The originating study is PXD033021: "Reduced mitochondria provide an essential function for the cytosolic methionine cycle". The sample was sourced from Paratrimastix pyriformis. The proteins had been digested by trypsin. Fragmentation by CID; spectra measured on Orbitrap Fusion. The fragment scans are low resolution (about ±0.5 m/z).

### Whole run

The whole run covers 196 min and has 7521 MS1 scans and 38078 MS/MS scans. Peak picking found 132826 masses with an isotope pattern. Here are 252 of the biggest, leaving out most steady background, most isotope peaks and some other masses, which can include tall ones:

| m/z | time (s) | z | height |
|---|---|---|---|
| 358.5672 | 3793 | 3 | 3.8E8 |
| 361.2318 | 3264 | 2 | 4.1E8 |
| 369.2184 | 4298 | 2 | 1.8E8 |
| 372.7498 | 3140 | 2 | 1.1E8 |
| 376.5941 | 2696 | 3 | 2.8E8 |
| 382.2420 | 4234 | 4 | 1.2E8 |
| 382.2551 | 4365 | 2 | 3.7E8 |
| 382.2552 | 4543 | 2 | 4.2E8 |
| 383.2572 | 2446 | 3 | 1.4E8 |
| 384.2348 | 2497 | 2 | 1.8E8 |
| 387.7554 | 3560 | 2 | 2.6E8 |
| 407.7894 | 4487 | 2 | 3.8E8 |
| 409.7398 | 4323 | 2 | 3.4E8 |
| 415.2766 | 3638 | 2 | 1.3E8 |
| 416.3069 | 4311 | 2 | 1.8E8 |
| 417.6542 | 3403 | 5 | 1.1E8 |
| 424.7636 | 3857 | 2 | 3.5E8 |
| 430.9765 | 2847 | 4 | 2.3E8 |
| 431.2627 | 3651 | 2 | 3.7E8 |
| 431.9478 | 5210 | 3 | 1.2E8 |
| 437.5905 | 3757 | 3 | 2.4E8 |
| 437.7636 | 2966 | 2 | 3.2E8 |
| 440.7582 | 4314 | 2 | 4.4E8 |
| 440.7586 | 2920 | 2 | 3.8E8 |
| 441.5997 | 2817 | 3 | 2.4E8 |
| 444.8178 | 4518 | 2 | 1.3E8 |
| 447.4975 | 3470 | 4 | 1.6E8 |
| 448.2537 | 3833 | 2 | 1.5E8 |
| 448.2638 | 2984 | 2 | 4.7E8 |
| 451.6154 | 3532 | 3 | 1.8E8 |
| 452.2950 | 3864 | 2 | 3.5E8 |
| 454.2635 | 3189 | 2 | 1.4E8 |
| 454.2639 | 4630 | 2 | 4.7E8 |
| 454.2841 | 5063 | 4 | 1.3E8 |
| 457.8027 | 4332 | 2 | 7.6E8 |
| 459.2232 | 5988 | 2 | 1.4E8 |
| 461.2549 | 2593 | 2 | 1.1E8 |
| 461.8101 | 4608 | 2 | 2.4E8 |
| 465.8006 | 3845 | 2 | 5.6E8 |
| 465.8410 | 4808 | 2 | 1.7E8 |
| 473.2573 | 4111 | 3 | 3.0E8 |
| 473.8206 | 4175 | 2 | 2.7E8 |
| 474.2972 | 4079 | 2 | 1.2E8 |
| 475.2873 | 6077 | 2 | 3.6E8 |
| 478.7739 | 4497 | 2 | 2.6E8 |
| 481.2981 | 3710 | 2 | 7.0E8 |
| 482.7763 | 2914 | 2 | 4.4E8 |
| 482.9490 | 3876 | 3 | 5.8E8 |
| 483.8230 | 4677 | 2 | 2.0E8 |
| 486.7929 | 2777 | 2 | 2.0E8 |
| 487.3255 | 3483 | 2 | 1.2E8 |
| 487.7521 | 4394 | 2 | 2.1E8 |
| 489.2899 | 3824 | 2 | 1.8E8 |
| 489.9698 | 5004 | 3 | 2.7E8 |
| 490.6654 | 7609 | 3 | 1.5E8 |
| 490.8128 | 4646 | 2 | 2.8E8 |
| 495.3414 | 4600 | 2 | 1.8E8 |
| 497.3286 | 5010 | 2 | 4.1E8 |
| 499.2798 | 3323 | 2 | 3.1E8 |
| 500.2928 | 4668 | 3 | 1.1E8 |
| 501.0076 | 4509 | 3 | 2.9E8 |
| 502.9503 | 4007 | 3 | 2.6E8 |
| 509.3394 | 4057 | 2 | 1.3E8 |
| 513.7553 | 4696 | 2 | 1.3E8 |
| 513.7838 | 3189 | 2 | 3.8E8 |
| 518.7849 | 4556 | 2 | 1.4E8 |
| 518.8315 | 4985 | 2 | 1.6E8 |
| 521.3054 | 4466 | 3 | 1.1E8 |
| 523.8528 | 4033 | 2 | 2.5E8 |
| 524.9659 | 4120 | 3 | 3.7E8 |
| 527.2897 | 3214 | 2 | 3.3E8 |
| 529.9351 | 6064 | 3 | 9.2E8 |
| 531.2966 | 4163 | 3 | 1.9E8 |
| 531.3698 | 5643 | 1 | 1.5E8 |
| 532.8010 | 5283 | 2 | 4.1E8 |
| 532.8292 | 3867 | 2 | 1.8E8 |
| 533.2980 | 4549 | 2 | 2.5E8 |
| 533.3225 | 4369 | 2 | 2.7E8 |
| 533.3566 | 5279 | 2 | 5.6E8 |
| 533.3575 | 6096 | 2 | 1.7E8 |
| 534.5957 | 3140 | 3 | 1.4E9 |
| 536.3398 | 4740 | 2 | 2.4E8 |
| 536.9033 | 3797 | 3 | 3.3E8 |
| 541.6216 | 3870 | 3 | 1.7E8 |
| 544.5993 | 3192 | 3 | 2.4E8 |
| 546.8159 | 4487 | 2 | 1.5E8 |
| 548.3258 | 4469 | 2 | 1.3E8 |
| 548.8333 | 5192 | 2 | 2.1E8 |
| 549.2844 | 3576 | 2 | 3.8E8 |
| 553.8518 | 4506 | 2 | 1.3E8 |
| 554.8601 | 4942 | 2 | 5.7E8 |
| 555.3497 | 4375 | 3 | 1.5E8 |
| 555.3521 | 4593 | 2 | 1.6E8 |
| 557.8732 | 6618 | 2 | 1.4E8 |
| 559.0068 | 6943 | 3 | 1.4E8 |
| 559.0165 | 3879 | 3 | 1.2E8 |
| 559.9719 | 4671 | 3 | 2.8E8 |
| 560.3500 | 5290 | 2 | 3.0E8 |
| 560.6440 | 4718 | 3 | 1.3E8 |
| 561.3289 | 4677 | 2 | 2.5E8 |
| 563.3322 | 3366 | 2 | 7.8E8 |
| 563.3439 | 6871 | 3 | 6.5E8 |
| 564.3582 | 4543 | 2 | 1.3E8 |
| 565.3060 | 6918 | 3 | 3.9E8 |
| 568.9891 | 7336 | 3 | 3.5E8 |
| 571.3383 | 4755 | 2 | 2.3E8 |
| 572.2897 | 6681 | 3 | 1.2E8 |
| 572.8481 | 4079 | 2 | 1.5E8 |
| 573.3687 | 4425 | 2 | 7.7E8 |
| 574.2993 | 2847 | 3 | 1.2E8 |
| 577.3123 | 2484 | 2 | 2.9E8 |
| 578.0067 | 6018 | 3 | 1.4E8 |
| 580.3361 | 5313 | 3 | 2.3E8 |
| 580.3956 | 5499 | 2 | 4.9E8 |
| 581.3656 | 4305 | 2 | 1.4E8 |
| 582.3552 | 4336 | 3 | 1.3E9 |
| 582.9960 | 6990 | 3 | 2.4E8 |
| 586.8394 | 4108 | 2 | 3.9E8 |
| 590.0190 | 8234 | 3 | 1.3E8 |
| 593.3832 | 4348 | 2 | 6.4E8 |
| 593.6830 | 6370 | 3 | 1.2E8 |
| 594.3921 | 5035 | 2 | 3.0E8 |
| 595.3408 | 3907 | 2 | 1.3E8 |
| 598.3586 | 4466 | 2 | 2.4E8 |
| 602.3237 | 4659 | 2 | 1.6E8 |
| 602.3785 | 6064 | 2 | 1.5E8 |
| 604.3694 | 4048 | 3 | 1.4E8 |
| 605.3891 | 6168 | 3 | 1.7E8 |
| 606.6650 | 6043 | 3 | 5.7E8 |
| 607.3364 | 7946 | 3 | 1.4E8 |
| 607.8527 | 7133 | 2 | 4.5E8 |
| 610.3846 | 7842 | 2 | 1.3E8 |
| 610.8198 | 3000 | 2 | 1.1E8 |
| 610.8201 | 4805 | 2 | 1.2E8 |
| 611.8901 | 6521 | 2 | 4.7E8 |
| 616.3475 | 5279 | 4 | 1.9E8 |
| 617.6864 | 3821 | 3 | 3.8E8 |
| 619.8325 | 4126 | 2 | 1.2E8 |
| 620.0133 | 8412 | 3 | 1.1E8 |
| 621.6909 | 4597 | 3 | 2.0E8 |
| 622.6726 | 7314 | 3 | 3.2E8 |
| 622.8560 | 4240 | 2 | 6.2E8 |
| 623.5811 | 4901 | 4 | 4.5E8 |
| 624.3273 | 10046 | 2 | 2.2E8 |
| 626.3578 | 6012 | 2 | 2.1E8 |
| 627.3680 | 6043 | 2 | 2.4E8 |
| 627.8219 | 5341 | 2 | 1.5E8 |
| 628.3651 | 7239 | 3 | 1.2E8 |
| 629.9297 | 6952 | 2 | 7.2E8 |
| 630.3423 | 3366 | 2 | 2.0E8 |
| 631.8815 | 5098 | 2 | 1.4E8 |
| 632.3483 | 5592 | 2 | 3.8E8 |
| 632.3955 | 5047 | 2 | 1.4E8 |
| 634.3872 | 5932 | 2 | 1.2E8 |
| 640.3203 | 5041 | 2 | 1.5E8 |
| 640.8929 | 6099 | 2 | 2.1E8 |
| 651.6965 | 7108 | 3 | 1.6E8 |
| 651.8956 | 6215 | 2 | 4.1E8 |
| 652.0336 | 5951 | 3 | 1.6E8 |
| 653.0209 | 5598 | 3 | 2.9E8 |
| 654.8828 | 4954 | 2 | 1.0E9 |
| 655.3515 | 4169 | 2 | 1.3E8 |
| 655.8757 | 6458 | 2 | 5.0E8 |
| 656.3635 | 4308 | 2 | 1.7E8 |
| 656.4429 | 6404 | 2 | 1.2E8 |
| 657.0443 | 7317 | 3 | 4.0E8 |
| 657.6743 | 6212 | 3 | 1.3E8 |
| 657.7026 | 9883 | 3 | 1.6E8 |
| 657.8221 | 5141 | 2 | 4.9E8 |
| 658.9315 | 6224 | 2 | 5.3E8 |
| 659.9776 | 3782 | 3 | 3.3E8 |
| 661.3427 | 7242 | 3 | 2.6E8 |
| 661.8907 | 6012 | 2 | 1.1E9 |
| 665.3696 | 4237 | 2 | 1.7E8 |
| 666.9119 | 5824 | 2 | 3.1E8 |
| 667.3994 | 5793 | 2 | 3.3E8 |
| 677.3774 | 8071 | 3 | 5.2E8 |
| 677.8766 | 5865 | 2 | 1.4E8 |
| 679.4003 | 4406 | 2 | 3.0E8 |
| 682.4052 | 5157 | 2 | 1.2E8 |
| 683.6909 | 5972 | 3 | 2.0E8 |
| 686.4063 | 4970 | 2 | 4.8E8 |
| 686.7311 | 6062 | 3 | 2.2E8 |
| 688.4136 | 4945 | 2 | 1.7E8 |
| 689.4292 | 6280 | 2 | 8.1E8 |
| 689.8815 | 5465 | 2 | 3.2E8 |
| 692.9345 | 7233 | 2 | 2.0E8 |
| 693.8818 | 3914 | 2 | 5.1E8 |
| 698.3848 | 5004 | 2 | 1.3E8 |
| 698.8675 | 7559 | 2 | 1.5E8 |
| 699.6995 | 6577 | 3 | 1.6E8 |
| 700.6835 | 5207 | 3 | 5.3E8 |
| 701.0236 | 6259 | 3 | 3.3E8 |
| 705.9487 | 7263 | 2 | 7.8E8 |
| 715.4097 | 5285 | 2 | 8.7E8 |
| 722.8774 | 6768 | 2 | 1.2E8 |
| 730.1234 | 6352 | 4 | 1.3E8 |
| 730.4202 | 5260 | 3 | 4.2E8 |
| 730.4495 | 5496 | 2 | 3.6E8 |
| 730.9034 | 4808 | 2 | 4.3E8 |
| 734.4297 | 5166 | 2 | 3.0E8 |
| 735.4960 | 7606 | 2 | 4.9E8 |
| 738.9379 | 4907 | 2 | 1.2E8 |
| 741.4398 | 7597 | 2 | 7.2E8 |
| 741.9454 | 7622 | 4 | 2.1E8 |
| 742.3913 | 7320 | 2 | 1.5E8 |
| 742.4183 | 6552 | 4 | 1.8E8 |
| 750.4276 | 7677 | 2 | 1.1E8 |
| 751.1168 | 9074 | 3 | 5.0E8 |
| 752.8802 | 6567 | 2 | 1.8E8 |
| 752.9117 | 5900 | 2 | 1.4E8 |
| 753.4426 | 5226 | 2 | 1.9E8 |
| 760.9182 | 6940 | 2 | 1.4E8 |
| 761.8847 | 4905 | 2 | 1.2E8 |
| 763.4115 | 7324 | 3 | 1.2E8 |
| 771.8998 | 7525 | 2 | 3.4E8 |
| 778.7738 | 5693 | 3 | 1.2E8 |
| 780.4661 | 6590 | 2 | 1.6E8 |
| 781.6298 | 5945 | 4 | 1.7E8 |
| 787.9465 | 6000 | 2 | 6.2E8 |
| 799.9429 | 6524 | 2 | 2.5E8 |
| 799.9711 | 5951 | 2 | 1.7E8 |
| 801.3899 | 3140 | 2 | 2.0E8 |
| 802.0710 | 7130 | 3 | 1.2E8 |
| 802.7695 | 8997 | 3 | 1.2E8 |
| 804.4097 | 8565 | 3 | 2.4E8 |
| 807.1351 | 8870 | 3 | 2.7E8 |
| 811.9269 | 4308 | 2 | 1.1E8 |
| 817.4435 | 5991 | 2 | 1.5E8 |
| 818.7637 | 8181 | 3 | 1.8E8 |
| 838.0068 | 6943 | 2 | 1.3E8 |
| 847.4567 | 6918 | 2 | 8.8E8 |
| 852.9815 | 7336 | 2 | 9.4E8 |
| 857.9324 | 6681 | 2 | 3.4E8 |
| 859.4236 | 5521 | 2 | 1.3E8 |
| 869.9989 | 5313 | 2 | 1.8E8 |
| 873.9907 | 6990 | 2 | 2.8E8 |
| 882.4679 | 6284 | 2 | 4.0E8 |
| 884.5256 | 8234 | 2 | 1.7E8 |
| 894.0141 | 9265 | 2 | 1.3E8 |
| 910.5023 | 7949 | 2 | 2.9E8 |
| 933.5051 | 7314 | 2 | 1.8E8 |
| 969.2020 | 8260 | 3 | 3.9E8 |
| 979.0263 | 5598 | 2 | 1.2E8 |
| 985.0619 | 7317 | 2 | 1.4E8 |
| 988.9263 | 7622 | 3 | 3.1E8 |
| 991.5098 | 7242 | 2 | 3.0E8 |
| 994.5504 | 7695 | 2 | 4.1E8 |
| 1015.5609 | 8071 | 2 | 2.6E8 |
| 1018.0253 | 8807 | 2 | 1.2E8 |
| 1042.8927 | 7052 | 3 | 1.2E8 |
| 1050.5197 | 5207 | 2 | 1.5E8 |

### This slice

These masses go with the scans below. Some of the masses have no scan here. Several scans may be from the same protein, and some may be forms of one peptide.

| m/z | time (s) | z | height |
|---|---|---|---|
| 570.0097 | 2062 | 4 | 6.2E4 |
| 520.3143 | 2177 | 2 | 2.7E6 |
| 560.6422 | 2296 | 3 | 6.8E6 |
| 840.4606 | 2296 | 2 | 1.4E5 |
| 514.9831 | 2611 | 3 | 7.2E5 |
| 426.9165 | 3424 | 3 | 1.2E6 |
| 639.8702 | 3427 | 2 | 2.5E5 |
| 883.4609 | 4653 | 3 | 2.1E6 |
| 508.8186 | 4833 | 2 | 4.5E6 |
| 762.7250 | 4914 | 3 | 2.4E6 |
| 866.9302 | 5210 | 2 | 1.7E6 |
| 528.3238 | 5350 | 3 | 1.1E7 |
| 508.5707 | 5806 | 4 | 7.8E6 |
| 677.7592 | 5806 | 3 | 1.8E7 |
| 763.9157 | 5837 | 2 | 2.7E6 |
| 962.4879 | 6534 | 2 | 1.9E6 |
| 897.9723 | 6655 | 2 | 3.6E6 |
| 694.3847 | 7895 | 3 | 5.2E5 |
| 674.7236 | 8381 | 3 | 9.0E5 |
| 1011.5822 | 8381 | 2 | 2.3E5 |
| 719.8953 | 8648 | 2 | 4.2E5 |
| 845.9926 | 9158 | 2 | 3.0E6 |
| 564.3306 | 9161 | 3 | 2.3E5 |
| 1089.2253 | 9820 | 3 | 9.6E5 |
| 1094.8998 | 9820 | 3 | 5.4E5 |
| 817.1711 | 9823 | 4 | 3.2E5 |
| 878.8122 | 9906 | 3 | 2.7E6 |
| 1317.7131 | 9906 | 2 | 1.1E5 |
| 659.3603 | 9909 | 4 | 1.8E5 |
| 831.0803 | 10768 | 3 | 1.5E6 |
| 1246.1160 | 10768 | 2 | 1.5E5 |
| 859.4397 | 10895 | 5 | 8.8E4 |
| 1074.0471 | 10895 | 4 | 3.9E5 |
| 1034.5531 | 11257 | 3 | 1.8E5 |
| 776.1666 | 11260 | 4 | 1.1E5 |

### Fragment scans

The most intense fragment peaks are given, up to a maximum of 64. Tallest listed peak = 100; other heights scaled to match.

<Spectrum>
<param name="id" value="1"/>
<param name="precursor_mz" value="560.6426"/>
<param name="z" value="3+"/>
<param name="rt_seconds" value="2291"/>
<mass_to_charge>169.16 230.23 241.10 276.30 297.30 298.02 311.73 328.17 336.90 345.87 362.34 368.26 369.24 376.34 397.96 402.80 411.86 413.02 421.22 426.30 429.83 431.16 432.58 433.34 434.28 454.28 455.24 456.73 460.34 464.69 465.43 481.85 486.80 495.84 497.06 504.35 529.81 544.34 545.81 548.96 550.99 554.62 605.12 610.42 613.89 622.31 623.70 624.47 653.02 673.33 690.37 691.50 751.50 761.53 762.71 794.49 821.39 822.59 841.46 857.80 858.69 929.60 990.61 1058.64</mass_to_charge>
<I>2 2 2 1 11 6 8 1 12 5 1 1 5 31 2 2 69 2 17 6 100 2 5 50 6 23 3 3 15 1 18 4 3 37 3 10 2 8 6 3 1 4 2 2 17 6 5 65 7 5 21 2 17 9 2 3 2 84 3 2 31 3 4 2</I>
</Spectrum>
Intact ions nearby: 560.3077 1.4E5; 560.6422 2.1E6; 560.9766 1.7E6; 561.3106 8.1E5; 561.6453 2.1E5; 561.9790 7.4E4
Possible sequences:
* [TMT6plex]-SHPAEAPAQEGK[TMT6plex] (confidence 0.99)
Protein: Methionyl-tRNA synthetase (PAPYR_8011, A0ABQ8UIQ8)
Peak annotations:
376.34	y1
433.34	y2
690.37	y4
345.87	y4(2+)
761.53	y5
858.69	y6
429.83	y6(2+)
929.60	y7
465.43	y7(2+)
1058.64	y8
529.81	y8(2+)
613.89	y10(2+)
454.28	b2
622.31	b4
311.73	b4(2+)
751.50	b5
822.59	b6
411.86	b6(2+)
460.34	b7(2+)
990.61	b8
495.84	b8(2+)
624.47	b10(2+)
653.02	b11(2+)
544.34	y3-H2O
486.80	b8-H2O(2+)
426.30	a2
421.22	y6-H2O(2+) or y6-NH3(2+)
434.28	y2 13C
455.24	b2 13C
691.50	y4 13C
762.71	y5 13C

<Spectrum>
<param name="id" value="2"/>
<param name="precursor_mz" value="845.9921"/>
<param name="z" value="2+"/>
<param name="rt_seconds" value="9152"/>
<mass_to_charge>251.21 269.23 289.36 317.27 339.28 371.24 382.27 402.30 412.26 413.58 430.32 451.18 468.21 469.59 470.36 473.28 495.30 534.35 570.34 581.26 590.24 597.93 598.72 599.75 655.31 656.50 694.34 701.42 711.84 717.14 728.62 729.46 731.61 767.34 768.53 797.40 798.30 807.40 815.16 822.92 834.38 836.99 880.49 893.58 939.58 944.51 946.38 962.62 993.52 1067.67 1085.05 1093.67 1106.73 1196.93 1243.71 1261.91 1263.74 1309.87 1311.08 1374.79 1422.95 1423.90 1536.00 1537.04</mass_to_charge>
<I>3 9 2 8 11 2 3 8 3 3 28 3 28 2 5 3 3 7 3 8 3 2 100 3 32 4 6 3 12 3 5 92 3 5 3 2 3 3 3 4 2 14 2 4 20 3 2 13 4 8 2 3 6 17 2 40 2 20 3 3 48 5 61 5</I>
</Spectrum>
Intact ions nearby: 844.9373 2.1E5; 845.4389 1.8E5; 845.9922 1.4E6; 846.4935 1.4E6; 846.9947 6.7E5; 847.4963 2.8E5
Possible sequences:
* [TMT6plex]-SIPAMPLQELILH (confidence 0.99)
Protein: CDT1 Geminin-binding domain-containing protein (PAPYR_1409, A0ABQ8USV4)
Peak annotations:
269.23	y2
382.27	y3
495.30	y4
962.62	y8
1093.67	y9
1261.91	y11
1374.79	y12
317.27	b1
430.32	b2
729.46	b5
939.58	b7
1067.67	b8
1309.87	b10
1422.95	b11
1536.00	b12
251.21	y2-H2O
1243.71	y11-H2O
412.26	b2-H2O
289.36	a1
402.30	a2
701.42	a5
836.99	precursor-H2O(2+)
1423.90	b11 13C
1537.04	b12 13C

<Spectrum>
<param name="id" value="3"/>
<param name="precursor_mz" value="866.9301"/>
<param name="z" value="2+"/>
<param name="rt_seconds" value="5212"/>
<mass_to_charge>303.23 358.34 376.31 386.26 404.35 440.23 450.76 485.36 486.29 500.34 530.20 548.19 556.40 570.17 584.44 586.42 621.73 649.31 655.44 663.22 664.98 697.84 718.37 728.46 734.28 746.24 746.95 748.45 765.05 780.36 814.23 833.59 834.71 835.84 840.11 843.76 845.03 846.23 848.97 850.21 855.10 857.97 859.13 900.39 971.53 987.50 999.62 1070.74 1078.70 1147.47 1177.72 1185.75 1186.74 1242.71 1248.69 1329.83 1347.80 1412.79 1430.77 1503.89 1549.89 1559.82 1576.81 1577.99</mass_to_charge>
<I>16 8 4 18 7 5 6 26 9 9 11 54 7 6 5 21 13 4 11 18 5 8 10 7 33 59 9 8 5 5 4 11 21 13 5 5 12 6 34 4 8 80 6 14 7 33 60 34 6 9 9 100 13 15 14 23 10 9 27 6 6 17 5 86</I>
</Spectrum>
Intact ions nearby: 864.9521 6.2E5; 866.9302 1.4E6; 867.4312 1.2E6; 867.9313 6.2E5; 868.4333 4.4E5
Possible sequences:
* [TMT6plex]-GVVTC[Carbamidomethyl]PGVADGSTFH (confidence 0.99)
Protein: Methionyl-tRNA synthetase (PAPYR_8011, A0ABQ8UIQ8)
Peak annotations:
303.23	y2
404.35	y3
548.19	y5
663.22	y6
734.28	y7
833.59	y8
987.50	y10
1147.47	y11
1248.69	y12
1347.80	y13
386.26	b2
485.36	b3
586.42	b4
746.24	b5
900.39	b7
999.62	b8
1070.74	b9
1185.75	b10
1242.71	b11
1329.83	b12
1430.77	b13
1577.99	b14
530.20	y5-H2O
728.46	b5-H2O
1412.79	b13-H2O
1559.82	b14-H2O
358.34	a2
718.37	a5
971.53	a8
1549.89	a14
857.97	precursor-H2O(2+)
486.29	b3 13C
1186.74	b10 13C

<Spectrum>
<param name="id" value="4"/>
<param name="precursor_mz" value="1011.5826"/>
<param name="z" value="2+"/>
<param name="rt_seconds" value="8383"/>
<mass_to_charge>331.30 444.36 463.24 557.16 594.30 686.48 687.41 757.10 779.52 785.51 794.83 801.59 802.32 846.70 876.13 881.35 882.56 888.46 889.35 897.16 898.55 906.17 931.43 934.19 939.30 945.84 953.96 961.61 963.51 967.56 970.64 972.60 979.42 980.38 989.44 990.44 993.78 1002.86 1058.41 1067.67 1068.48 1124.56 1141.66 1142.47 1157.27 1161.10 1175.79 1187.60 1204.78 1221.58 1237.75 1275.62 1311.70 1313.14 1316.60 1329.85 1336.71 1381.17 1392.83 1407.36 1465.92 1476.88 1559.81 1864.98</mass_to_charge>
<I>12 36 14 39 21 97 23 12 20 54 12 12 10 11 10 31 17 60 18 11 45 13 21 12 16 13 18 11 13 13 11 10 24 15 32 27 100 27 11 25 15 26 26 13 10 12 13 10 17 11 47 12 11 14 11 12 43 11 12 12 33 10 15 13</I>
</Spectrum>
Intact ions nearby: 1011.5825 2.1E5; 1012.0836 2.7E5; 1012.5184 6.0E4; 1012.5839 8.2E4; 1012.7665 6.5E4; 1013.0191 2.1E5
Possible sequences:
* [TMT6plex]-TLIEVLNESTVMSK[TMT6plex] (confidence 0.99)
Protein: Serine/threonine-protein kinase CTR1 (PAPYR_3744, A0ABQ8ULF4)
Peak annotations:
463.24	y2
594.30	y3
881.35	y6
1124.56	y8
1237.75	y9
1336.71	y10
1465.92	y11
846.70	y13(2+)
331.30	b1
444.36	b2
686.48	b4
785.51	b5
898.55	b6
1141.66	b8
1329.85	b10
1559.81	b12
1311.70	b10-H2O
1002.86	precursor-H2O(2+)
687.41	b4 13C
1142.47	b8 13C

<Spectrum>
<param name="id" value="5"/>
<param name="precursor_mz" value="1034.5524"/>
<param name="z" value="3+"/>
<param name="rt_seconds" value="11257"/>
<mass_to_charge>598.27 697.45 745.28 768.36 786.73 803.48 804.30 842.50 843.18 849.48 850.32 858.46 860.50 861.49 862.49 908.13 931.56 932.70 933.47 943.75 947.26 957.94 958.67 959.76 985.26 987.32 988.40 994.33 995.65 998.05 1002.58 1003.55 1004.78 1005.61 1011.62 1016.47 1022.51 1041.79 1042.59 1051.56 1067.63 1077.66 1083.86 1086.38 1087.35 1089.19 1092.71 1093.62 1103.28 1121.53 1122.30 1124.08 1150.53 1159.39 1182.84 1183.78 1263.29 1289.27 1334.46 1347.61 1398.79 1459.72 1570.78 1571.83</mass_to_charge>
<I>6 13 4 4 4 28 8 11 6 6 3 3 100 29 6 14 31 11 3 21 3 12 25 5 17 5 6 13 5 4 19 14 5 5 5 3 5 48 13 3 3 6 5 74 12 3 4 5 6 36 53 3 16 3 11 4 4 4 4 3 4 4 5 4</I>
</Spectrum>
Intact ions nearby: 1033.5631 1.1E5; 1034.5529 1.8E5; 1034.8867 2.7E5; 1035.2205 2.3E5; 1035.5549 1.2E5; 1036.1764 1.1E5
Possible sequences:
* [TMT6plex]-AALLVAGEEVTDGDLMATLAAGPEAAFLR (confidence 0.90)
Protein: Uncharacterized protein (PAPYR_3381, A0ABQ8UQP6)
Peak annotations:
803.48	y7
860.50	y8
931.56	y9
1002.58	y10
697.45	b5
1182.84	b10
1398.79	b12
1570.78	b14
908.13	b16(2+)
943.75	b17(2+)
994.33	b18(2+)
1086.38	b20(2+)
1121.53	b21(2+)
1150.53	b22(2+)
1263.29	b24(2+)
985.26	b18-H2O(2+)
1041.79	b19-H2O(2+)
842.50	b15(2+) or y8-H2O
804.30	y7 13C
861.49	y8 13C
932.70	y9 13C
1003.55	y10 13C
1183.78	b10 13C
1571.83	b14 13C

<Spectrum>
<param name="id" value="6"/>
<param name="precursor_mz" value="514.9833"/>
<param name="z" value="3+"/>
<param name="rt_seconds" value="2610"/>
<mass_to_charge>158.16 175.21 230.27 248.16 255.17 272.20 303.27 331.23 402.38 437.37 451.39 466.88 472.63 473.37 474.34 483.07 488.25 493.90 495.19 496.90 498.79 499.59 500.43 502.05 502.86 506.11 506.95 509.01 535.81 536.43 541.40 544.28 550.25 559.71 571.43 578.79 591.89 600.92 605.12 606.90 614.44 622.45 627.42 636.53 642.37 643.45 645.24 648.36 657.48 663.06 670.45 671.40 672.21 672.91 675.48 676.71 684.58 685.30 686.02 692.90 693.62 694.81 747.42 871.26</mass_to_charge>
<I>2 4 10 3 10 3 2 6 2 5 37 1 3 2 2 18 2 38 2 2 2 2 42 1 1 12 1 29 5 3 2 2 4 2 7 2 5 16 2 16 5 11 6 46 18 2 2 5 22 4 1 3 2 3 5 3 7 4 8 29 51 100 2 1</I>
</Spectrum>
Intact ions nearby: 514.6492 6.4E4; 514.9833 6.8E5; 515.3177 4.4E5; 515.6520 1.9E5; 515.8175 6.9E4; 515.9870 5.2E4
Possible sequences:
* [TMT6plex]-TAAAK[TMT6plex]PTTAPR (confidence 0.99)
Protein: CDT1 Geminin-binding domain-containing protein (PAPYR_1409, A0ABQ8USV4)
Peak annotations:
175.21	y1
272.20	y2
642.37	y6
500.43	y7(2+)
535.81	y8(2+)
571.43	y9(2+)
606.90	y10(2+)
331.23	b1
402.38	b2
473.37	b3
544.28	b4
451.39	b5(2+)
600.92	b8(2+)
636.53	b9(2+)
255.17	y2-NH3
509.01	precursor-H2O(3+)
643.45	y6 13C

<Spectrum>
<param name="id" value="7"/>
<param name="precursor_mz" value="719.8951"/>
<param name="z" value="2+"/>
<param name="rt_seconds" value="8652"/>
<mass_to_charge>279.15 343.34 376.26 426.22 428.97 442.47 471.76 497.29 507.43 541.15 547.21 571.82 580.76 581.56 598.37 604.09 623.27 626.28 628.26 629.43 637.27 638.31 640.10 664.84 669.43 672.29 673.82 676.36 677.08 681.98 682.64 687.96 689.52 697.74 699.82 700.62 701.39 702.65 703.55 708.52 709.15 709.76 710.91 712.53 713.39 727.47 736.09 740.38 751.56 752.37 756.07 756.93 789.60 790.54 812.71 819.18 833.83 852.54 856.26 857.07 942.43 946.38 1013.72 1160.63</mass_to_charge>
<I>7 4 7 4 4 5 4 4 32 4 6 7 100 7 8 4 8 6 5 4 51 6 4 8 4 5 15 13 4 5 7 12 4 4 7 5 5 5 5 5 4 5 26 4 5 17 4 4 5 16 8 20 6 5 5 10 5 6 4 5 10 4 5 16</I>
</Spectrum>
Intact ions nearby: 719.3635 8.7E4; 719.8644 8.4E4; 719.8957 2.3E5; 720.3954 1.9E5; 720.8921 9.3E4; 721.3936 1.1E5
Possible sequences:
* [TMT6plex]-LVGVESQAM[Oxidation]LF (confidence 0.99)
Protein: Methionyl-tRNA synthetase (PAPYR_8011, A0ABQ8UIQ8)
Peak annotations:
279.15	y2
426.22	y3
497.29	y4
343.34	b1
598.37	b4
727.47	b5
942.43	b7
1160.63	b9
710.91	precursor-H2O(2+)

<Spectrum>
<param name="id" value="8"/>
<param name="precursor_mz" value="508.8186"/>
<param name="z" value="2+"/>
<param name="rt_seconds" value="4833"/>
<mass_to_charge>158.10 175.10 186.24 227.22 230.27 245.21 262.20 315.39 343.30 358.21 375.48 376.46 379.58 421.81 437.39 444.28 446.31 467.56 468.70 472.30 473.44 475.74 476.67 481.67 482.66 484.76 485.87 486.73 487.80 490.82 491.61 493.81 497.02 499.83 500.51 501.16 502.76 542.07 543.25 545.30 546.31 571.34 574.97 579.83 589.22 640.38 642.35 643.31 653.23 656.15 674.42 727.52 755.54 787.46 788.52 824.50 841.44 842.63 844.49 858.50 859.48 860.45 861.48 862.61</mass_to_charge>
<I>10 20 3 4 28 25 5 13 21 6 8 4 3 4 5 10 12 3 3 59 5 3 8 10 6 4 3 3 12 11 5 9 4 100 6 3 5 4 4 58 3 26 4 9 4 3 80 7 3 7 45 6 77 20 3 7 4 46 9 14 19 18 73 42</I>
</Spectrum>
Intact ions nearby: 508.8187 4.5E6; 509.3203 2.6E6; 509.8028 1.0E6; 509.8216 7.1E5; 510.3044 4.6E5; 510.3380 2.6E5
Possible sequences:
* [TMT6plex]-LEVAISR (confidence 0.95)
Protein: DNA-directed RNA polymerase III subunit RPC3 (PAPYR_3445, A0ABQ8URR7)
Peak annotations:
175.10	y1
262.20	y2
446.31	y4
545.30	y5
674.42	y6
343.30	b1
472.30	b2
571.34	b3
642.35	b4
755.54	b5
842.63	b6
158.10	y1-NH3
245.21	y2-NH3
358.21	y3-NH3
824.50	b6-H2O
315.39	a1
444.28	a2
727.52	a5
499.83	precursor-H2O(2+)
473.44	b2 13C
546.31	y5 13C
643.31	b4 13C

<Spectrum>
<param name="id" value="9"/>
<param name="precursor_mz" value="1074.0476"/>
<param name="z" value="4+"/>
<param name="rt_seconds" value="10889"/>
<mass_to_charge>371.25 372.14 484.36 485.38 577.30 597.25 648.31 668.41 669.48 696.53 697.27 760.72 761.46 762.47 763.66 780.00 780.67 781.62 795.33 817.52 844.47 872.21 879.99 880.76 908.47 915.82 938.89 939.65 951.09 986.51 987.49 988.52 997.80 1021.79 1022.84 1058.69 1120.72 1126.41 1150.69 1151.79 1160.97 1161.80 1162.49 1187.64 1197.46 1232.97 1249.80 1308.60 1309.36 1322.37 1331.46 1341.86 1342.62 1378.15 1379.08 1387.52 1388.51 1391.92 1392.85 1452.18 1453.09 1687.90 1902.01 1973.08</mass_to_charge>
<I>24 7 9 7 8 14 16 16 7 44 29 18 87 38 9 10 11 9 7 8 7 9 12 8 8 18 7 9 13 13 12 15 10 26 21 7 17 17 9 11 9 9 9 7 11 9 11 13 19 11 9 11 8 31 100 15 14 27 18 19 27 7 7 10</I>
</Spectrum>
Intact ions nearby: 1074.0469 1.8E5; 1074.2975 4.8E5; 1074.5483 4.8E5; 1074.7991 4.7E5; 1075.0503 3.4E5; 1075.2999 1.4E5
Possible sequences:
* [TMT6plex]-EAFALPEAEGDQAEAAAAAEEEETLEPNQLSALALLVPR (confidence 0.99)
Protein: Uncharacterized protein (PAPYR_3381, A0ABQ8UQP6)
Peak annotations:
371.25	y3
484.36	y4
668.41	y6
939.65	y9
1391.92	y13
696.53	y13(2+)
817.52	y15(2+)
1126.41	y20(2+)
1197.46	y22(2+)
1232.97	y23(2+)
577.30	b3
648.31	b4
761.46	b5
1058.69	b8
1187.64	b9
780.00	b13(2+)
1687.90	b14
844.47	b14(2+)
879.99	b15(2+)
951.09	b17(2+)
986.51	b18(2+)
1021.79	b19(2+)
1387.52	b25(2+)
1378.15	b25-H2O(2+)
372.14	y3 13C
669.48	y6 13C
762.47	b5 13C
1392.85	y13 13C

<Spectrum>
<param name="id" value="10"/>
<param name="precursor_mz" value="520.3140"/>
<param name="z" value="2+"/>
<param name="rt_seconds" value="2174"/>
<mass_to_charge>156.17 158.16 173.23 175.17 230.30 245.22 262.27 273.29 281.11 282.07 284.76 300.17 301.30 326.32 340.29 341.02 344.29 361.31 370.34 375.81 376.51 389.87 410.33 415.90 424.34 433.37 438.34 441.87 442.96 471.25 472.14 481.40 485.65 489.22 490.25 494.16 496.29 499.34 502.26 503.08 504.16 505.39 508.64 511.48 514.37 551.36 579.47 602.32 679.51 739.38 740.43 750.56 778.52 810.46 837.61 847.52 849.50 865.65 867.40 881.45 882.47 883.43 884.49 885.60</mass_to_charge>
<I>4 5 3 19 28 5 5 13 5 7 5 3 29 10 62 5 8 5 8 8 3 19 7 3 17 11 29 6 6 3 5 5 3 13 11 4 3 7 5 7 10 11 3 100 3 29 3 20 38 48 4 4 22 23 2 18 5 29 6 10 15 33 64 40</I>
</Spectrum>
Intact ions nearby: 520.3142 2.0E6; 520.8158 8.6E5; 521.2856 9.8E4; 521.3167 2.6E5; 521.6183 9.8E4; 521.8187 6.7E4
Possible sequences:
* [TMT6plex]-AHLQVSR (confidence 0.99)
Protein: Methionyl-tRNA synthetase (PAPYR_8011, A0ABQ8UIQ8)
Peak annotations:
175.17	y1
262.27	y2
361.31	y3
489.22	y4
602.32	y5
739.38	y6
370.34	y6(2+)
301.30	b1
438.34	b2
551.36	b3
679.51	b4
340.29	b4(2+)
778.52	b5
389.87	b5(2+)
865.65	b6
433.37	b6(2+)
158.16	y1-NH3
344.29	y3-NH3
471.25	y4-H2O
847.52	b6-H2O
273.29	a1
410.33	a2
750.56	a5
837.61	a6
511.48	precursor-H2O(2+)
740.43	y6 13C

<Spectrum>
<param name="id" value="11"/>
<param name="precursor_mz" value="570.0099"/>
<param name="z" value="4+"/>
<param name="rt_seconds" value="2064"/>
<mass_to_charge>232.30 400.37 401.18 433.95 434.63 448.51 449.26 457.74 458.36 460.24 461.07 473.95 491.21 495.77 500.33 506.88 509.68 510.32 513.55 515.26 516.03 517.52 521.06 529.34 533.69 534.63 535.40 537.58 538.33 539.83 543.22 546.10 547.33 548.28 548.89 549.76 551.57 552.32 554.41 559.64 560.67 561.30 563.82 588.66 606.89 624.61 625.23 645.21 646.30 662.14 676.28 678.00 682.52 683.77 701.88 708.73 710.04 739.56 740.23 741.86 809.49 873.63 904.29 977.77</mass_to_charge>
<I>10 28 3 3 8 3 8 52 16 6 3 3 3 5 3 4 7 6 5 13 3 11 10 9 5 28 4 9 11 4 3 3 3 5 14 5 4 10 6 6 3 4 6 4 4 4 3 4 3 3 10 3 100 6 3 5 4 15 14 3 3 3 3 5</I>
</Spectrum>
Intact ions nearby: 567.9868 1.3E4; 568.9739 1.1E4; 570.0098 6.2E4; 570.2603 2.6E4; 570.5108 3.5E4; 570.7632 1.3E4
Possible sequences:
* [TMT6plex]-DDSESVDRDDDRQPGEGR (confidence 0.98)
Protein: Uncharacterized protein (PAPYR_867, A0ABQ8UV65)
Peak annotations:
232.30	y2
457.74	y8(2+)
534.63	y14(3+)
460.24	b2
547.33	b3
676.28	b4
682.52	b10(2+)
740.23	b11(2+)
529.34	b3-H2O
515.26	y5 or y9(2+)

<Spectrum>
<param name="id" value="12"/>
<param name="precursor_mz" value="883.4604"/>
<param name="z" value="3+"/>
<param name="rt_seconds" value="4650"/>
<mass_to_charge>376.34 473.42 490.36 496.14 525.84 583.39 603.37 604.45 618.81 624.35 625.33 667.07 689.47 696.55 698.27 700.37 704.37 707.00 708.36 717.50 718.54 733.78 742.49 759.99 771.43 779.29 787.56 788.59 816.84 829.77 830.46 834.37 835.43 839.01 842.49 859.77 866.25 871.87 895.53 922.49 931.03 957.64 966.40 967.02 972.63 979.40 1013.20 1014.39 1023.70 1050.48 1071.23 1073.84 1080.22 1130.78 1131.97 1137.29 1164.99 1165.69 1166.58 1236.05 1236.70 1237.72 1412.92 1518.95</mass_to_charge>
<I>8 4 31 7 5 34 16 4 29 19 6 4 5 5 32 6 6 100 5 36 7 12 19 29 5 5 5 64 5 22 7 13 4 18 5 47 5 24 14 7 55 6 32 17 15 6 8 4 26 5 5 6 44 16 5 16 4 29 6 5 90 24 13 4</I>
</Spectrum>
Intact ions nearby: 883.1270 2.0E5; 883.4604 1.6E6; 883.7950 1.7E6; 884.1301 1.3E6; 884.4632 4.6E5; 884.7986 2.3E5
Possible sequences:
* [TMT6plex]-EHQPEEADAPGQGTLAANLNK[TMT6plex] (confidence 0.99)
Protein: Serine/threonine-protein kinase CTR1 (PAPYR_3744, A0ABQ8ULF4)
Peak annotations:
376.34	y1
490.36	y2
603.37	y3
717.50	y4
788.59	y5
859.77	y6
972.63	y7
1073.84	y8
1130.78	y9
1412.92	y12
707.00	y12(2+)
742.49	y13(2+)
1013.20	y18(2+)
624.35	b3
979.40	b6
1050.48	b7
525.84	b7(2+)
1165.69	b8
583.39	b8(2+)
1236.70	b9
618.81	b9(2+)
1518.95	b12
759.99	b12(2+)
839.01	b14(2+)
895.53	b15(2+)
931.03	b16(2+)
966.40	b17(2+)
1023.70	b18(2+)
1080.22	b19(2+)
1137.29	b20(2+)
473.42	y2-NH3
842.49	y6-NH3
733.78	y13-H2O(2+)
704.37	b4-NH3
957.64	b17-H2O(2+)
1071.23	b19-H2O(2+)
604.45	y3 13C
625.33	b3 13C
718.54	y4 13C
1131.97	y9 13C
1166.58	b8 13C
1237.72	b9 13C

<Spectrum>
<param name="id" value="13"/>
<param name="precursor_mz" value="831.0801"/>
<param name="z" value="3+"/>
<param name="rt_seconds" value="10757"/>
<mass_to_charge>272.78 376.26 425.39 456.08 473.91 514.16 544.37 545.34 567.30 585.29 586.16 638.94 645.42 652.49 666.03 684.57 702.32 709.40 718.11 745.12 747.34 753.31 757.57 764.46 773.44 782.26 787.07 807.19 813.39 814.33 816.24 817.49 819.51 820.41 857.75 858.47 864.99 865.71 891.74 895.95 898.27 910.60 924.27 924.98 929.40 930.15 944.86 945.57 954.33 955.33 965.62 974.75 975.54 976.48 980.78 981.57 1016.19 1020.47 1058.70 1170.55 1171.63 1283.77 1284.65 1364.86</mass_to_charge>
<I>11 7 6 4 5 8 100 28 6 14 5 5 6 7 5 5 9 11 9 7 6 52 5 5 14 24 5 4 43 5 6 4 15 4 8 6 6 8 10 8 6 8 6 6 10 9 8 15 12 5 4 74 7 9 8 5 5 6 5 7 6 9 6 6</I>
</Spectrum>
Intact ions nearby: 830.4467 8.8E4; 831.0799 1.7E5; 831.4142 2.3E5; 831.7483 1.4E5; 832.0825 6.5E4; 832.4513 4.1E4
Possible sequences:
* [Acetyl]-SSPEAAC[Carbamidomethyl]ALQIIEDDFGTPAK[TMT6plex] (confidence 0.99)
Protein: DNA-directed RNA polymerase III subunit RPC3 (PAPYR_3445, A0ABQ8URR7)
Peak annotations:
376.26	y1
544.37	y3
272.78	y3(2+)
645.42	y4
702.32	y5
425.39	y6(2+)
718.11	y11(2+)
782.26	y12(2+)
954.33	y15(2+)
514.16	b5
585.29	b6
816.24	b8
929.40	b9
1170.55	b11
1283.77	b12
764.46	b14(2+)
974.75	b18(2+)
1058.70	b20(2+)
864.99	y14-H2O(2+)
567.30	b6-H2O
545.34	y3 13C
586.16	b6 13C
1171.63	b11 13C
1284.65	b12 13C

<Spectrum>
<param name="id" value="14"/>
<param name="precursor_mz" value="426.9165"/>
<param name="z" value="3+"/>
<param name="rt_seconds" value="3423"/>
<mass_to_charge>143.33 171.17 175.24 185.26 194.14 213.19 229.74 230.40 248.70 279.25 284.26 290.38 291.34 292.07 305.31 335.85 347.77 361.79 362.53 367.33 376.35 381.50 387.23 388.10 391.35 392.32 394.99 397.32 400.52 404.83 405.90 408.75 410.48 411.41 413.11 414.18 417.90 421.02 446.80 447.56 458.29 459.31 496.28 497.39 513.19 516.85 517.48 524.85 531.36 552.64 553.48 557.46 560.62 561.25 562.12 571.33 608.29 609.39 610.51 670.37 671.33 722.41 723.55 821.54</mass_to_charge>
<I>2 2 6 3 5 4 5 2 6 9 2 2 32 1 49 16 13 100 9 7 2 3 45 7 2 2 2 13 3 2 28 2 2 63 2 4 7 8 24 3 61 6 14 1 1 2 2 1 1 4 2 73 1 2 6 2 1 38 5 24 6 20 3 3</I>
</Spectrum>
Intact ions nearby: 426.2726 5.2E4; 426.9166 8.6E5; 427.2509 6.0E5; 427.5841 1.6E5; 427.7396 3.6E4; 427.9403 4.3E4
Possible sequences:
* [TMT6plex]-HEILVAPDR (confidence 0.99)
Protein: Dynein light chain roadblock (PAPYR_4000, A0ABQ8URF1)
Peak annotations:
175.24	y1
387.23	y3
194.14	y3(2+)
458.29	y4
229.74	y4(2+)
557.46	y5
279.25	y5(2+)
670.37	y6
335.85	y6(2+)
392.32	y7(2+)
367.33	b1
496.28	b2
248.70	b2(2+)
609.39	b3
305.31	b3(2+)
722.41	b4
361.79	b4(2+)
821.54	b5
411.41	b5(2+)
446.80	b6(2+)
421.02	precursor-H2O(3+)
388.10	y3 13C
459.31	y4 13C
497.39	b2 13C
610.51	b3 13C
671.33	y6 13C
723.55	b4 13C

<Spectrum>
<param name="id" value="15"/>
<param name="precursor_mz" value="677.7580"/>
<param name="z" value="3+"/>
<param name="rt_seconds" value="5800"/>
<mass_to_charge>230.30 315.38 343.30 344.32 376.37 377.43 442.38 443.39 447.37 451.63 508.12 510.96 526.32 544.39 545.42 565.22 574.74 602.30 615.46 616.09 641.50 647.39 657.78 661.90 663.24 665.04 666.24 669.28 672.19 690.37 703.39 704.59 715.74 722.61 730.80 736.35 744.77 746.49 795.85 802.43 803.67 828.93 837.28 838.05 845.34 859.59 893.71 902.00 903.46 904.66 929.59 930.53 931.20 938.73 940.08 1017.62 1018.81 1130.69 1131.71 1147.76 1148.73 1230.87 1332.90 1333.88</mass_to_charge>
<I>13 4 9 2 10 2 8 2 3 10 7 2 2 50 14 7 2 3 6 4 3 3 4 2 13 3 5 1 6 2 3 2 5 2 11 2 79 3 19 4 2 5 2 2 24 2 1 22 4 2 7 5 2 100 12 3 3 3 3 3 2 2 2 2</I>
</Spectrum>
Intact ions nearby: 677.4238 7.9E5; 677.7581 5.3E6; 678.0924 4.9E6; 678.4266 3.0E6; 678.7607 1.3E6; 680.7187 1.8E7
Possible sequences:
* [TMT6plex]-LVC[Carbamidomethyl]TVTNLK[TMT6plex]PAK[TMT6plex] (confidence 0.99)
Protein: Methionyl-tRNA synthetase (PAPYR_8011, A0ABQ8UIQ8)
Peak annotations:
376.37	y1
447.37	y2
544.39	y3
451.63	y4(2+)
615.46	y7(2+)
665.04	y8(2+)
715.74	y9(2+)
795.85	y10(2+)
845.34	y11(2+)
343.30	b1
442.38	b2
602.30	b3
703.39	b4
802.43	b5
903.46	b6
1017.62	b7
1130.69	b8
744.77	b9(2+)
315.38	a1
377.43	y1 13C
545.42	y3 13C
704.59	b4 13C
904.66	b6 13C

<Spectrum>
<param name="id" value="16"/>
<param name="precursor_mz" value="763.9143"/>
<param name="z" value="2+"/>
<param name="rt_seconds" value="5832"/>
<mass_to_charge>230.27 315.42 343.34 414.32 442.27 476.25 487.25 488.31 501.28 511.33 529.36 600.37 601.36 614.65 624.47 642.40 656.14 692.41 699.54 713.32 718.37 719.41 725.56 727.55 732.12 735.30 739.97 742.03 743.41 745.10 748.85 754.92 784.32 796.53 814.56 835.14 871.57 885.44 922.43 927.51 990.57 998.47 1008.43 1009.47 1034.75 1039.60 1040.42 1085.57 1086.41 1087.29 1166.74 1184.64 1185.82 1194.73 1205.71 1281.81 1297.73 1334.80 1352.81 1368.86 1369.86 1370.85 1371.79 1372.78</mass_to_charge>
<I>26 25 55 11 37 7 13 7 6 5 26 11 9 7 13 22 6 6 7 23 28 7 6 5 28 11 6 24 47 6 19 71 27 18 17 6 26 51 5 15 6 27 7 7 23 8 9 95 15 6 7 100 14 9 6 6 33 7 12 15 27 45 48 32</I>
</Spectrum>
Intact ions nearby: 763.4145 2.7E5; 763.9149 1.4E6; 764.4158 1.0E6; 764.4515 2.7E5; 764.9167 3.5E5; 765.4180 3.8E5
Possible sequences:
* [TMT6plex]-LVSLTAGYC[Carbamidomethyl]SAR (confidence 0.99)
Protein: tRNAHis guanylyltransferase (PAPYR_2326, A0ABQ8UR26)
Peak annotations:
656.14	y5
713.32	y6
784.32	y7
885.44	y8
998.47	y9
1085.57	y10
1184.64	y11
343.34	b1
442.27	b2
529.36	b3
642.40	b4
743.41	b5
814.56	b6
871.57	b7
1034.75	b8
1194.73	b9
1281.81	b10
1352.81	b11
476.25	y4-NH3
511.33	b3-H2O
624.47	b4-H2O
725.56	b5-H2O
796.53	b6-H2O
1334.80	b11-H2O
315.42	a1
414.32	a2
501.28	a3
614.65	a4
754.92	precursor-H2O(2+)
1086.41	y10 13C
1185.82	y11 13C

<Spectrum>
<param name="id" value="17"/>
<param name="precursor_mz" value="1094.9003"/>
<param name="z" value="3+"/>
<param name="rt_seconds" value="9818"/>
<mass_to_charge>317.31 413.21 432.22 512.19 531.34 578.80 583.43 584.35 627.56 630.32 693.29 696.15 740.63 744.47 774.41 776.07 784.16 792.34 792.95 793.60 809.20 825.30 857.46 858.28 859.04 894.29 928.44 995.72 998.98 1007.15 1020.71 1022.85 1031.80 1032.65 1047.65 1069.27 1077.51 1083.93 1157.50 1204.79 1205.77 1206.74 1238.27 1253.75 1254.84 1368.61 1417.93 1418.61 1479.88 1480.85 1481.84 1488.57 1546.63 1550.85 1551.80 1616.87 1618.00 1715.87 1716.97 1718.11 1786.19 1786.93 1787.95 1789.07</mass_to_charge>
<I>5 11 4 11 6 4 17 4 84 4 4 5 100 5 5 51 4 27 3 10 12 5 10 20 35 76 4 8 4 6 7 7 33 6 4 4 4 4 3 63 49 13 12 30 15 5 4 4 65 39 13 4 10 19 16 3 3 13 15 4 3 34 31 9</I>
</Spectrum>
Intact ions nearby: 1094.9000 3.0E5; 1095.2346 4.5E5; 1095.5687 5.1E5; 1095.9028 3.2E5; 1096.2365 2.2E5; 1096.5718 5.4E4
Possible sequences:
* [TMT6plex]-YWNVPM[Oxidation]ALPGEEVAPEPPMAGGLVVDAAR with an M+1 precursor (confidence 0.65)
* [TMT6plex]-YWNVPMALPGEEVAPEPPM[Oxidation]AGGLVVDAAR with an M+1 precursor (confidence 0.15)
* none of these (confidence 0.20)
Localization is not certain.
Protein: tRNAHis guanylyltransferase (PAPYR_2326, A0ABQ8UR26)
Peak annotations (best match):
317.31	y3
432.22	y4
531.34	y5
630.32	y6
857.46	y9
928.44	y10
578.80	y12(2+)
1253.75	y13
627.56	y13(2+)
1479.88	y15
740.63	y15(2+)
1550.85	y16
776.07	y16(2+)
1031.80	y21(2+)
693.29	b3
792.34	b4
774.41	b4-H2O
1254.84	y13 13C
1480.85	y15 13C
1551.80	y16 13C

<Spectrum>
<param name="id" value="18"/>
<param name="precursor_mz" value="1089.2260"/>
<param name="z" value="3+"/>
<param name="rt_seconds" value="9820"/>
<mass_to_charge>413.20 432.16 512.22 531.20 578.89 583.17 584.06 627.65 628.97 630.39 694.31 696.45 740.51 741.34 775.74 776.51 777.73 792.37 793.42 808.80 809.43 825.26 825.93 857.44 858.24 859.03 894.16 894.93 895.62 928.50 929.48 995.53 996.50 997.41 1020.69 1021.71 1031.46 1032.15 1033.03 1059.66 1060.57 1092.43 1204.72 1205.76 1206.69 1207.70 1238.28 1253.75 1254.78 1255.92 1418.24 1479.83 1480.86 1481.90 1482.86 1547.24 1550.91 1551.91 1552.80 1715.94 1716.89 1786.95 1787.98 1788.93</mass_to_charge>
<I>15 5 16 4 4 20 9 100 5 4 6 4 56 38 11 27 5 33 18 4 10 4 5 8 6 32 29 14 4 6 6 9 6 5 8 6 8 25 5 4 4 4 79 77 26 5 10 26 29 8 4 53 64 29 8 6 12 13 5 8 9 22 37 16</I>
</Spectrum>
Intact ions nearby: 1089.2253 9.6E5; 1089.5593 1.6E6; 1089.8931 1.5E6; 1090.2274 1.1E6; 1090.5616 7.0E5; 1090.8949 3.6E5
Possible sequences:
* [TMT6plex]-YWNVPMALPGEEVAPEPPMAGGLVVDAAR (confidence 0.99)
Protein: tRNAHis guanylyltransferase (PAPYR_2326, A0ABQ8UR26)
Peak annotations:
432.16	y4
531.20	y5
630.39	y6
857.44	y9
928.50	y10
1059.66	y11
578.89	y12(2+)
1253.75	y13
627.65	y13(2+)
1479.83	y15
740.51	y15(2+)
1550.91	y16
775.74	y16(2+)
1031.46	y21(2+)
792.37	b4
1020.69	b6
1204.72	b8
1715.94	b13
1786.95	b14
894.16	b14(2+)
793.42	b4 13C
1021.71	b6 13C
1551.91	y16 13C
1716.89	b13 13C

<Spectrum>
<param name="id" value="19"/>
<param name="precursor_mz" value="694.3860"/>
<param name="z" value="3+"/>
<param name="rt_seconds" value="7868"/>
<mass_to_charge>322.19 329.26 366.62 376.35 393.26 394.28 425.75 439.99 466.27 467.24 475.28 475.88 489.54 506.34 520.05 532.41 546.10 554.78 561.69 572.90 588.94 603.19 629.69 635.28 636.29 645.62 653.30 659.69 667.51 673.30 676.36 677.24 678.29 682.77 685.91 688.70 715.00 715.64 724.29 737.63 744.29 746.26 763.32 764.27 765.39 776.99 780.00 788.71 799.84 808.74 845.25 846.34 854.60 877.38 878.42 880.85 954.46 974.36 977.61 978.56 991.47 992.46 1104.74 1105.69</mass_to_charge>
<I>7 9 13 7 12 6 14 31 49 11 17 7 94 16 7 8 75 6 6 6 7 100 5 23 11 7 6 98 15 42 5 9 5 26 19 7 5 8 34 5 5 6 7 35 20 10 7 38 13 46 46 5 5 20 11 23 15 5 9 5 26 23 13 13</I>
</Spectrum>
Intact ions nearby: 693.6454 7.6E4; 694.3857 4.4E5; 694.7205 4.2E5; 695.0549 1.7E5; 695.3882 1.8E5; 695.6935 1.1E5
Possible sequences:
* [TMT6plex]-VHPPAFVLNLEEIAM[Oxidation]R (confidence 0.99)
Protein: Methionyl-tRNA synthetase (PAPYR_8011, A0ABQ8UIQ8)
Peak annotations:
322.19	y2
393.26	y3
506.34	y4
635.28	y5
764.27	y6
877.38	y7
991.47	y8
808.74	y14(2+)
329.26	b1
466.27	b2
439.99	b6(2+)
977.61	b7
489.54	b7(2+)
546.10	b8(2+)
603.19	b9(2+)
659.69	b10(2+)
724.29	b11(2+)
788.71	b12(2+)
845.25	b13(2+)
880.85	b14(2+)
954.46	b15(2+)
746.26	y6-H2O
715.00	b11-H2O(2+)
467.24	b2 13C
636.29	y5 13C
765.39	y6 13C
978.56	b7 13C

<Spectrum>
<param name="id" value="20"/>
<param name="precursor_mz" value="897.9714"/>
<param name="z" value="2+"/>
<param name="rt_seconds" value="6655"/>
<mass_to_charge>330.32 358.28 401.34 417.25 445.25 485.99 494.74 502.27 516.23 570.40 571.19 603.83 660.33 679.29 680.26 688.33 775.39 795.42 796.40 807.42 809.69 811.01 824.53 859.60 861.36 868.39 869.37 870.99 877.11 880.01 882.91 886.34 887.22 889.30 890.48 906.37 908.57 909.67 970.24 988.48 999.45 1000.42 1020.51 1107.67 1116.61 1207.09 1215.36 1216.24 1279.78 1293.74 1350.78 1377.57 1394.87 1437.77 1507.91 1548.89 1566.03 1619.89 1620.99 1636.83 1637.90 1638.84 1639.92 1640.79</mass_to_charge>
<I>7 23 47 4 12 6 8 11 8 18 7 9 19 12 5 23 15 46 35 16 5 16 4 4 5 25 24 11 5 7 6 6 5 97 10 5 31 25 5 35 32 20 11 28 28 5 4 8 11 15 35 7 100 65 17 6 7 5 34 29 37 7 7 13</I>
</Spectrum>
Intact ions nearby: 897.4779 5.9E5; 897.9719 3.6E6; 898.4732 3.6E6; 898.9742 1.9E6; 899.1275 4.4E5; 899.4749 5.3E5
Possible sequences:
* [TMT6plex]-QSGWSNVQYDLLR (confidence 0.99)
Protein: Uncharacterized protein (PAPYR_867, A0ABQ8UV65)
Peak annotations:
401.34	y3
516.23	y4
679.29	y5
807.42	y6
906.37	y7
1020.51	y8
1107.67	y9
1293.74	y10
1350.78	y11
1437.77	y12
358.28	b1
445.25	b2
502.27	b3
688.33	b4
775.39	b5
988.48	b7
1116.61	b8
1279.78	b9
1394.87	b10
1507.91	b11
1620.99	b12
1377.57	b10-NH3
330.32	a1
417.25	a2
660.33	a4
889.30	precursor-H2O(2+)
680.26	y5 13C

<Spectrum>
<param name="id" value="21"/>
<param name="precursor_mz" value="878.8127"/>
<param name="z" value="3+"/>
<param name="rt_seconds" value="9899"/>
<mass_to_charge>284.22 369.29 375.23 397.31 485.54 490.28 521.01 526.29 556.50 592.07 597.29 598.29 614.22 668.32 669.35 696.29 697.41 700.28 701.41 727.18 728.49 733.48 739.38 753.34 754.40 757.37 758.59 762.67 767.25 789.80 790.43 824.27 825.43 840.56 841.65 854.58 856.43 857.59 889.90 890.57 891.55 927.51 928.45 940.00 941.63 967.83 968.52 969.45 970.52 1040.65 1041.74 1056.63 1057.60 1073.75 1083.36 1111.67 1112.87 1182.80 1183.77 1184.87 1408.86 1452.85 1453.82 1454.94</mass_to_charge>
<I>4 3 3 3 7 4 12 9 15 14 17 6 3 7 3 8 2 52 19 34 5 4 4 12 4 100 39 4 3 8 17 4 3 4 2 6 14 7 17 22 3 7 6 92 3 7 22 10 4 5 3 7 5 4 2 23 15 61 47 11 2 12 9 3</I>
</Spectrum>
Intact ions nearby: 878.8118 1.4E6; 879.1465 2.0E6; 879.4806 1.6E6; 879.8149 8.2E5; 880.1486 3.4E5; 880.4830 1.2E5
Possible sequences:
* [TMT6plex]-VGLDLLEAAAPEGIEAVGPLDAER (confidence 0.99)
Protein: Uncharacterized protein (PAPYR_3381, A0ABQ8UQP6)
Peak annotations:
375.23	y3
490.28	y4
700.28	y6
757.37	y7
856.43	y8
927.51	y9
1056.63	y10
1452.85	y14
727.18	y14(2+)
762.67	y15(2+)
840.56	b6
1040.65	b8
521.01	b8(2+)
1111.67	b9
556.50	b9(2+)
1182.80	b10
592.07	b10(2+)
1408.86	b12
733.48	b13(2+)
790.43	b14(2+)
854.58	b15(2+)
889.90	b16(2+)
940.00	b17(2+)
968.52	b18(2+)
739.38	y7-H2O
753.34	y15-H2O(2+)
696.29	b12-H2O(2+) or b12-NH3(2+)
701.41	y6 13C
841.65	b6 13C
857.59	y8 13C
928.45	y9 13C
1041.74	b8 13C
1057.60	y10 13C
1183.77	b10 13C
1453.82	y14 13C

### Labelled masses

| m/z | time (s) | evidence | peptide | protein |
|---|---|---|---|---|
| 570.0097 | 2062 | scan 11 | [TMT6plex]-DDSESVDRDDDRQPGEGR | Uncharacterized protein (A0ABQ8UV65) |
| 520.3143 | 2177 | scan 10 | [TMT6plex]-AHLQVSR | Methionyl-tRNA synthetase (A0ABQ8UIQ8) |
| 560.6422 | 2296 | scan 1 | [TMT6plex]-SHPAEAPAQEGK[TMT6plex] | Methionyl-tRNA synthetase (A0ABQ8UIQ8) |
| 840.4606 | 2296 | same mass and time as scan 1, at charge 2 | [TMT6plex]-SHPAEAPAQEGK[TMT6plex] | Methionyl-tRNA synthetase (A0ABQ8UIQ8) |
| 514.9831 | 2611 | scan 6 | [TMT6plex]-TAAAK[TMT6plex]PTTAPR | CDT1 Geminin-binding domain-containing protein (A0ABQ8USV4) |
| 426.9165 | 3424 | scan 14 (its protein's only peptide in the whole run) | [TMT6plex]-HEILVAPDR | Dynein light chain roadblock (A0ABQ8URF1) (rests on one peptide) |
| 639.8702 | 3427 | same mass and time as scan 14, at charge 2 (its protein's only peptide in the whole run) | [TMT6plex]-HEILVAPDR | Dynein light chain roadblock (A0ABQ8URF1) (rests on one peptide) |
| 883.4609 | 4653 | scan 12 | [TMT6plex]-EHQPEEADAPGQGTLAANLNK[TMT6plex] | Serine/threonine-protein kinase CTR1 (A0ABQ8ULF4) |
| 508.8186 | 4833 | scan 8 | [TMT6plex]-LEVAISR | DNA-directed RNA polymerase III subunit RPC3 (A0ABQ8URR7) |
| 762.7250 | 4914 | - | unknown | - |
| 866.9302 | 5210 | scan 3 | [TMT6plex]-GVVTC[Carbamidomethyl]PGVADGSTFH | Methionyl-tRNA synthetase (A0ABQ8UIQ8) |
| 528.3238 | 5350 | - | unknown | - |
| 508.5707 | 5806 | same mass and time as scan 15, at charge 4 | [TMT6plex]-LVC[Carbamidomethyl]TVTNLK[TMT6plex]PAK[TMT6plex] | Methionyl-tRNA synthetase (A0ABQ8UIQ8) |
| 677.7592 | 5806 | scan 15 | [TMT6plex]-LVC[Carbamidomethyl]TVTNLK[TMT6plex]PAK[TMT6plex] | Methionyl-tRNA synthetase (A0ABQ8UIQ8) |
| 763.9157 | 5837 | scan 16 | [TMT6plex]-LVSLTAGYC[Carbamidomethyl]SAR | tRNAHis guanylyltransferase (A0ABQ8UR26) |
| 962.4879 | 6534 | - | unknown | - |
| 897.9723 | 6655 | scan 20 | [TMT6plex]-QSGWSNVQYDLLR | Uncharacterized protein (A0ABQ8UV65) |
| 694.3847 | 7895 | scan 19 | [TMT6plex]-VHPPAFVLNLEEIAM[Oxidation]R | Methionyl-tRNA synthetase (A0ABQ8UIQ8) |
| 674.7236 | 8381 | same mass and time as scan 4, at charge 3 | [TMT6plex]-TLIEVLNESTVMSK[TMT6plex] | Serine/threonine-protein kinase CTR1 (A0ABQ8ULF4) |
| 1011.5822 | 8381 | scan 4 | [TMT6plex]-TLIEVLNESTVMSK[TMT6plex] | Serine/threonine-protein kinase CTR1 (A0ABQ8ULF4) |
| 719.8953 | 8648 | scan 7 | [TMT6plex]-LVGVESQAM[Oxidation]LF | Methionyl-tRNA synthetase (A0ABQ8UIQ8) |
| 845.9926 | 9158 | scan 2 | [TMT6plex]-SIPAMPLQELILH | CDT1 Geminin-binding domain-containing protein (A0ABQ8USV4) |
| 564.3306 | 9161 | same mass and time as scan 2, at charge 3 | [TMT6plex]-SIPAMPLQELILH | CDT1 Geminin-binding domain-containing protein (A0ABQ8USV4) |
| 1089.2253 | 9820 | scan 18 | [TMT6plex]-YWNVPMALPGEEVAPEPPMAGGLVVDAAR | tRNAHis guanylyltransferase (A0ABQ8UR26) |
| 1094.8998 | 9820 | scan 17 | [TMT6plex]-YWNVPM[Oxidation]ALPGEEVAPEPPMAGGLVVDAAR with an M+1 precursor (site uncertain) | tRNAHis guanylyltransferase (A0ABQ8UR26) |
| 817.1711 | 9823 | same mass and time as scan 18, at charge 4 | [TMT6plex]-YWNVPMALPGEEVAPEPPMAGGLVVDAAR | tRNAHis guanylyltransferase (A0ABQ8UR26) |
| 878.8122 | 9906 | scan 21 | [TMT6plex]-VGLDLLEAAAPEGIEAVGPLDAER | Uncharacterized protein (A0ABQ8UQP6) |
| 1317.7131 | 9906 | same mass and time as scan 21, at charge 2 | [TMT6plex]-VGLDLLEAAAPEGIEAVGPLDAER | Uncharacterized protein (A0ABQ8UQP6) |
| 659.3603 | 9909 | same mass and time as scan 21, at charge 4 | [TMT6plex]-VGLDLLEAAAPEGIEAVGPLDAER | Uncharacterized protein (A0ABQ8UQP6) |
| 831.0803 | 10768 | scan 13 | [Acetyl]-SSPEAAC[Carbamidomethyl]ALQIIEDDFGTPAK[TMT6plex] | DNA-directed RNA polymerase III subunit RPC3 (A0ABQ8URR7) |
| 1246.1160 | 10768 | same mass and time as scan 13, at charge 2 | [Acetyl]-SSPEAAC[Carbamidomethyl]ALQIIEDDFGTPAK[TMT6plex] | DNA-directed RNA polymerase III subunit RPC3 (A0ABQ8URR7) |
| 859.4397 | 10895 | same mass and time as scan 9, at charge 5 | [TMT6plex]-EAFALPEAEGDQAEAAAAAEEEETLEPNQLSALALLVPR | Uncharacterized protein (A0ABQ8UQP6) |
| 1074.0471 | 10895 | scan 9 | [TMT6plex]-EAFALPEAEGDQAEAAAAAEEEETLEPNQLSALALLVPR | Uncharacterized protein (A0ABQ8UQP6) |
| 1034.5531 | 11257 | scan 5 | [TMT6plex]-AALLVAGEEVTDGDLMATLAAGPEAAFLR | Uncharacterized protein (A0ABQ8UQP6) |
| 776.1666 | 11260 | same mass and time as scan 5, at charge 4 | [TMT6plex]-AALLVAGEEVTDGDLMATLAAGPEAAFLR | Uncharacterized protein (A0ABQ8UQP6) |

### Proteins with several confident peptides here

- Scans 1, 3, 7, 10, 15 and 19: 6 peptides of Methionyl-tRNA synthetase (PAPYR_8011, A0ABQ8UIQ8). These scans cover residues 77-104, 138-144, 189-211 and 281-295 of its 295 residues.
- Scans 2 and 6: 2 peptides of CDT1 Geminin-binding domain-containing protein (PAPYR_1409, A0ABQ8USV4). These scans cover residues 5-15 and 22-34 of its 128 residues.
- Scans 4 and 12: 2 peptides of Serine/threonine-protein kinase CTR1 (PAPYR_3744, A0ABQ8ULF4). These scans cover residues 152-172 and 450-463 of its 2540 residues.
- Scans 5, 9 and 21: 3 peptides of Uncharacterized protein (PAPYR_3381, A0ABQ8UQP6). These scans cover residues 937-989 and 1088-1126 of its 1272 residues.
- Scans 8 and 13: 2 peptides of DNA-directed RNA polymerase III subunit RPC3 (PAPYR_3445, A0ABQ8URR7). These scans cover residues 2-22 and 548-554 of its 565 residues.
- Scans 11 and 20: 2 peptides of Uncharacterized protein (PAPYR_867, A0ABQ8UV65). These scans cover residues 122-134 and 257-274 of its 330 residues.
- Scans 16, 17 and 18: 2 peptides of tRNAHis guanylyltransferase (PAPYR_2326, A0ABQ8UR26). These scans cover residues 108-119 and 293-321 of its 362 residues.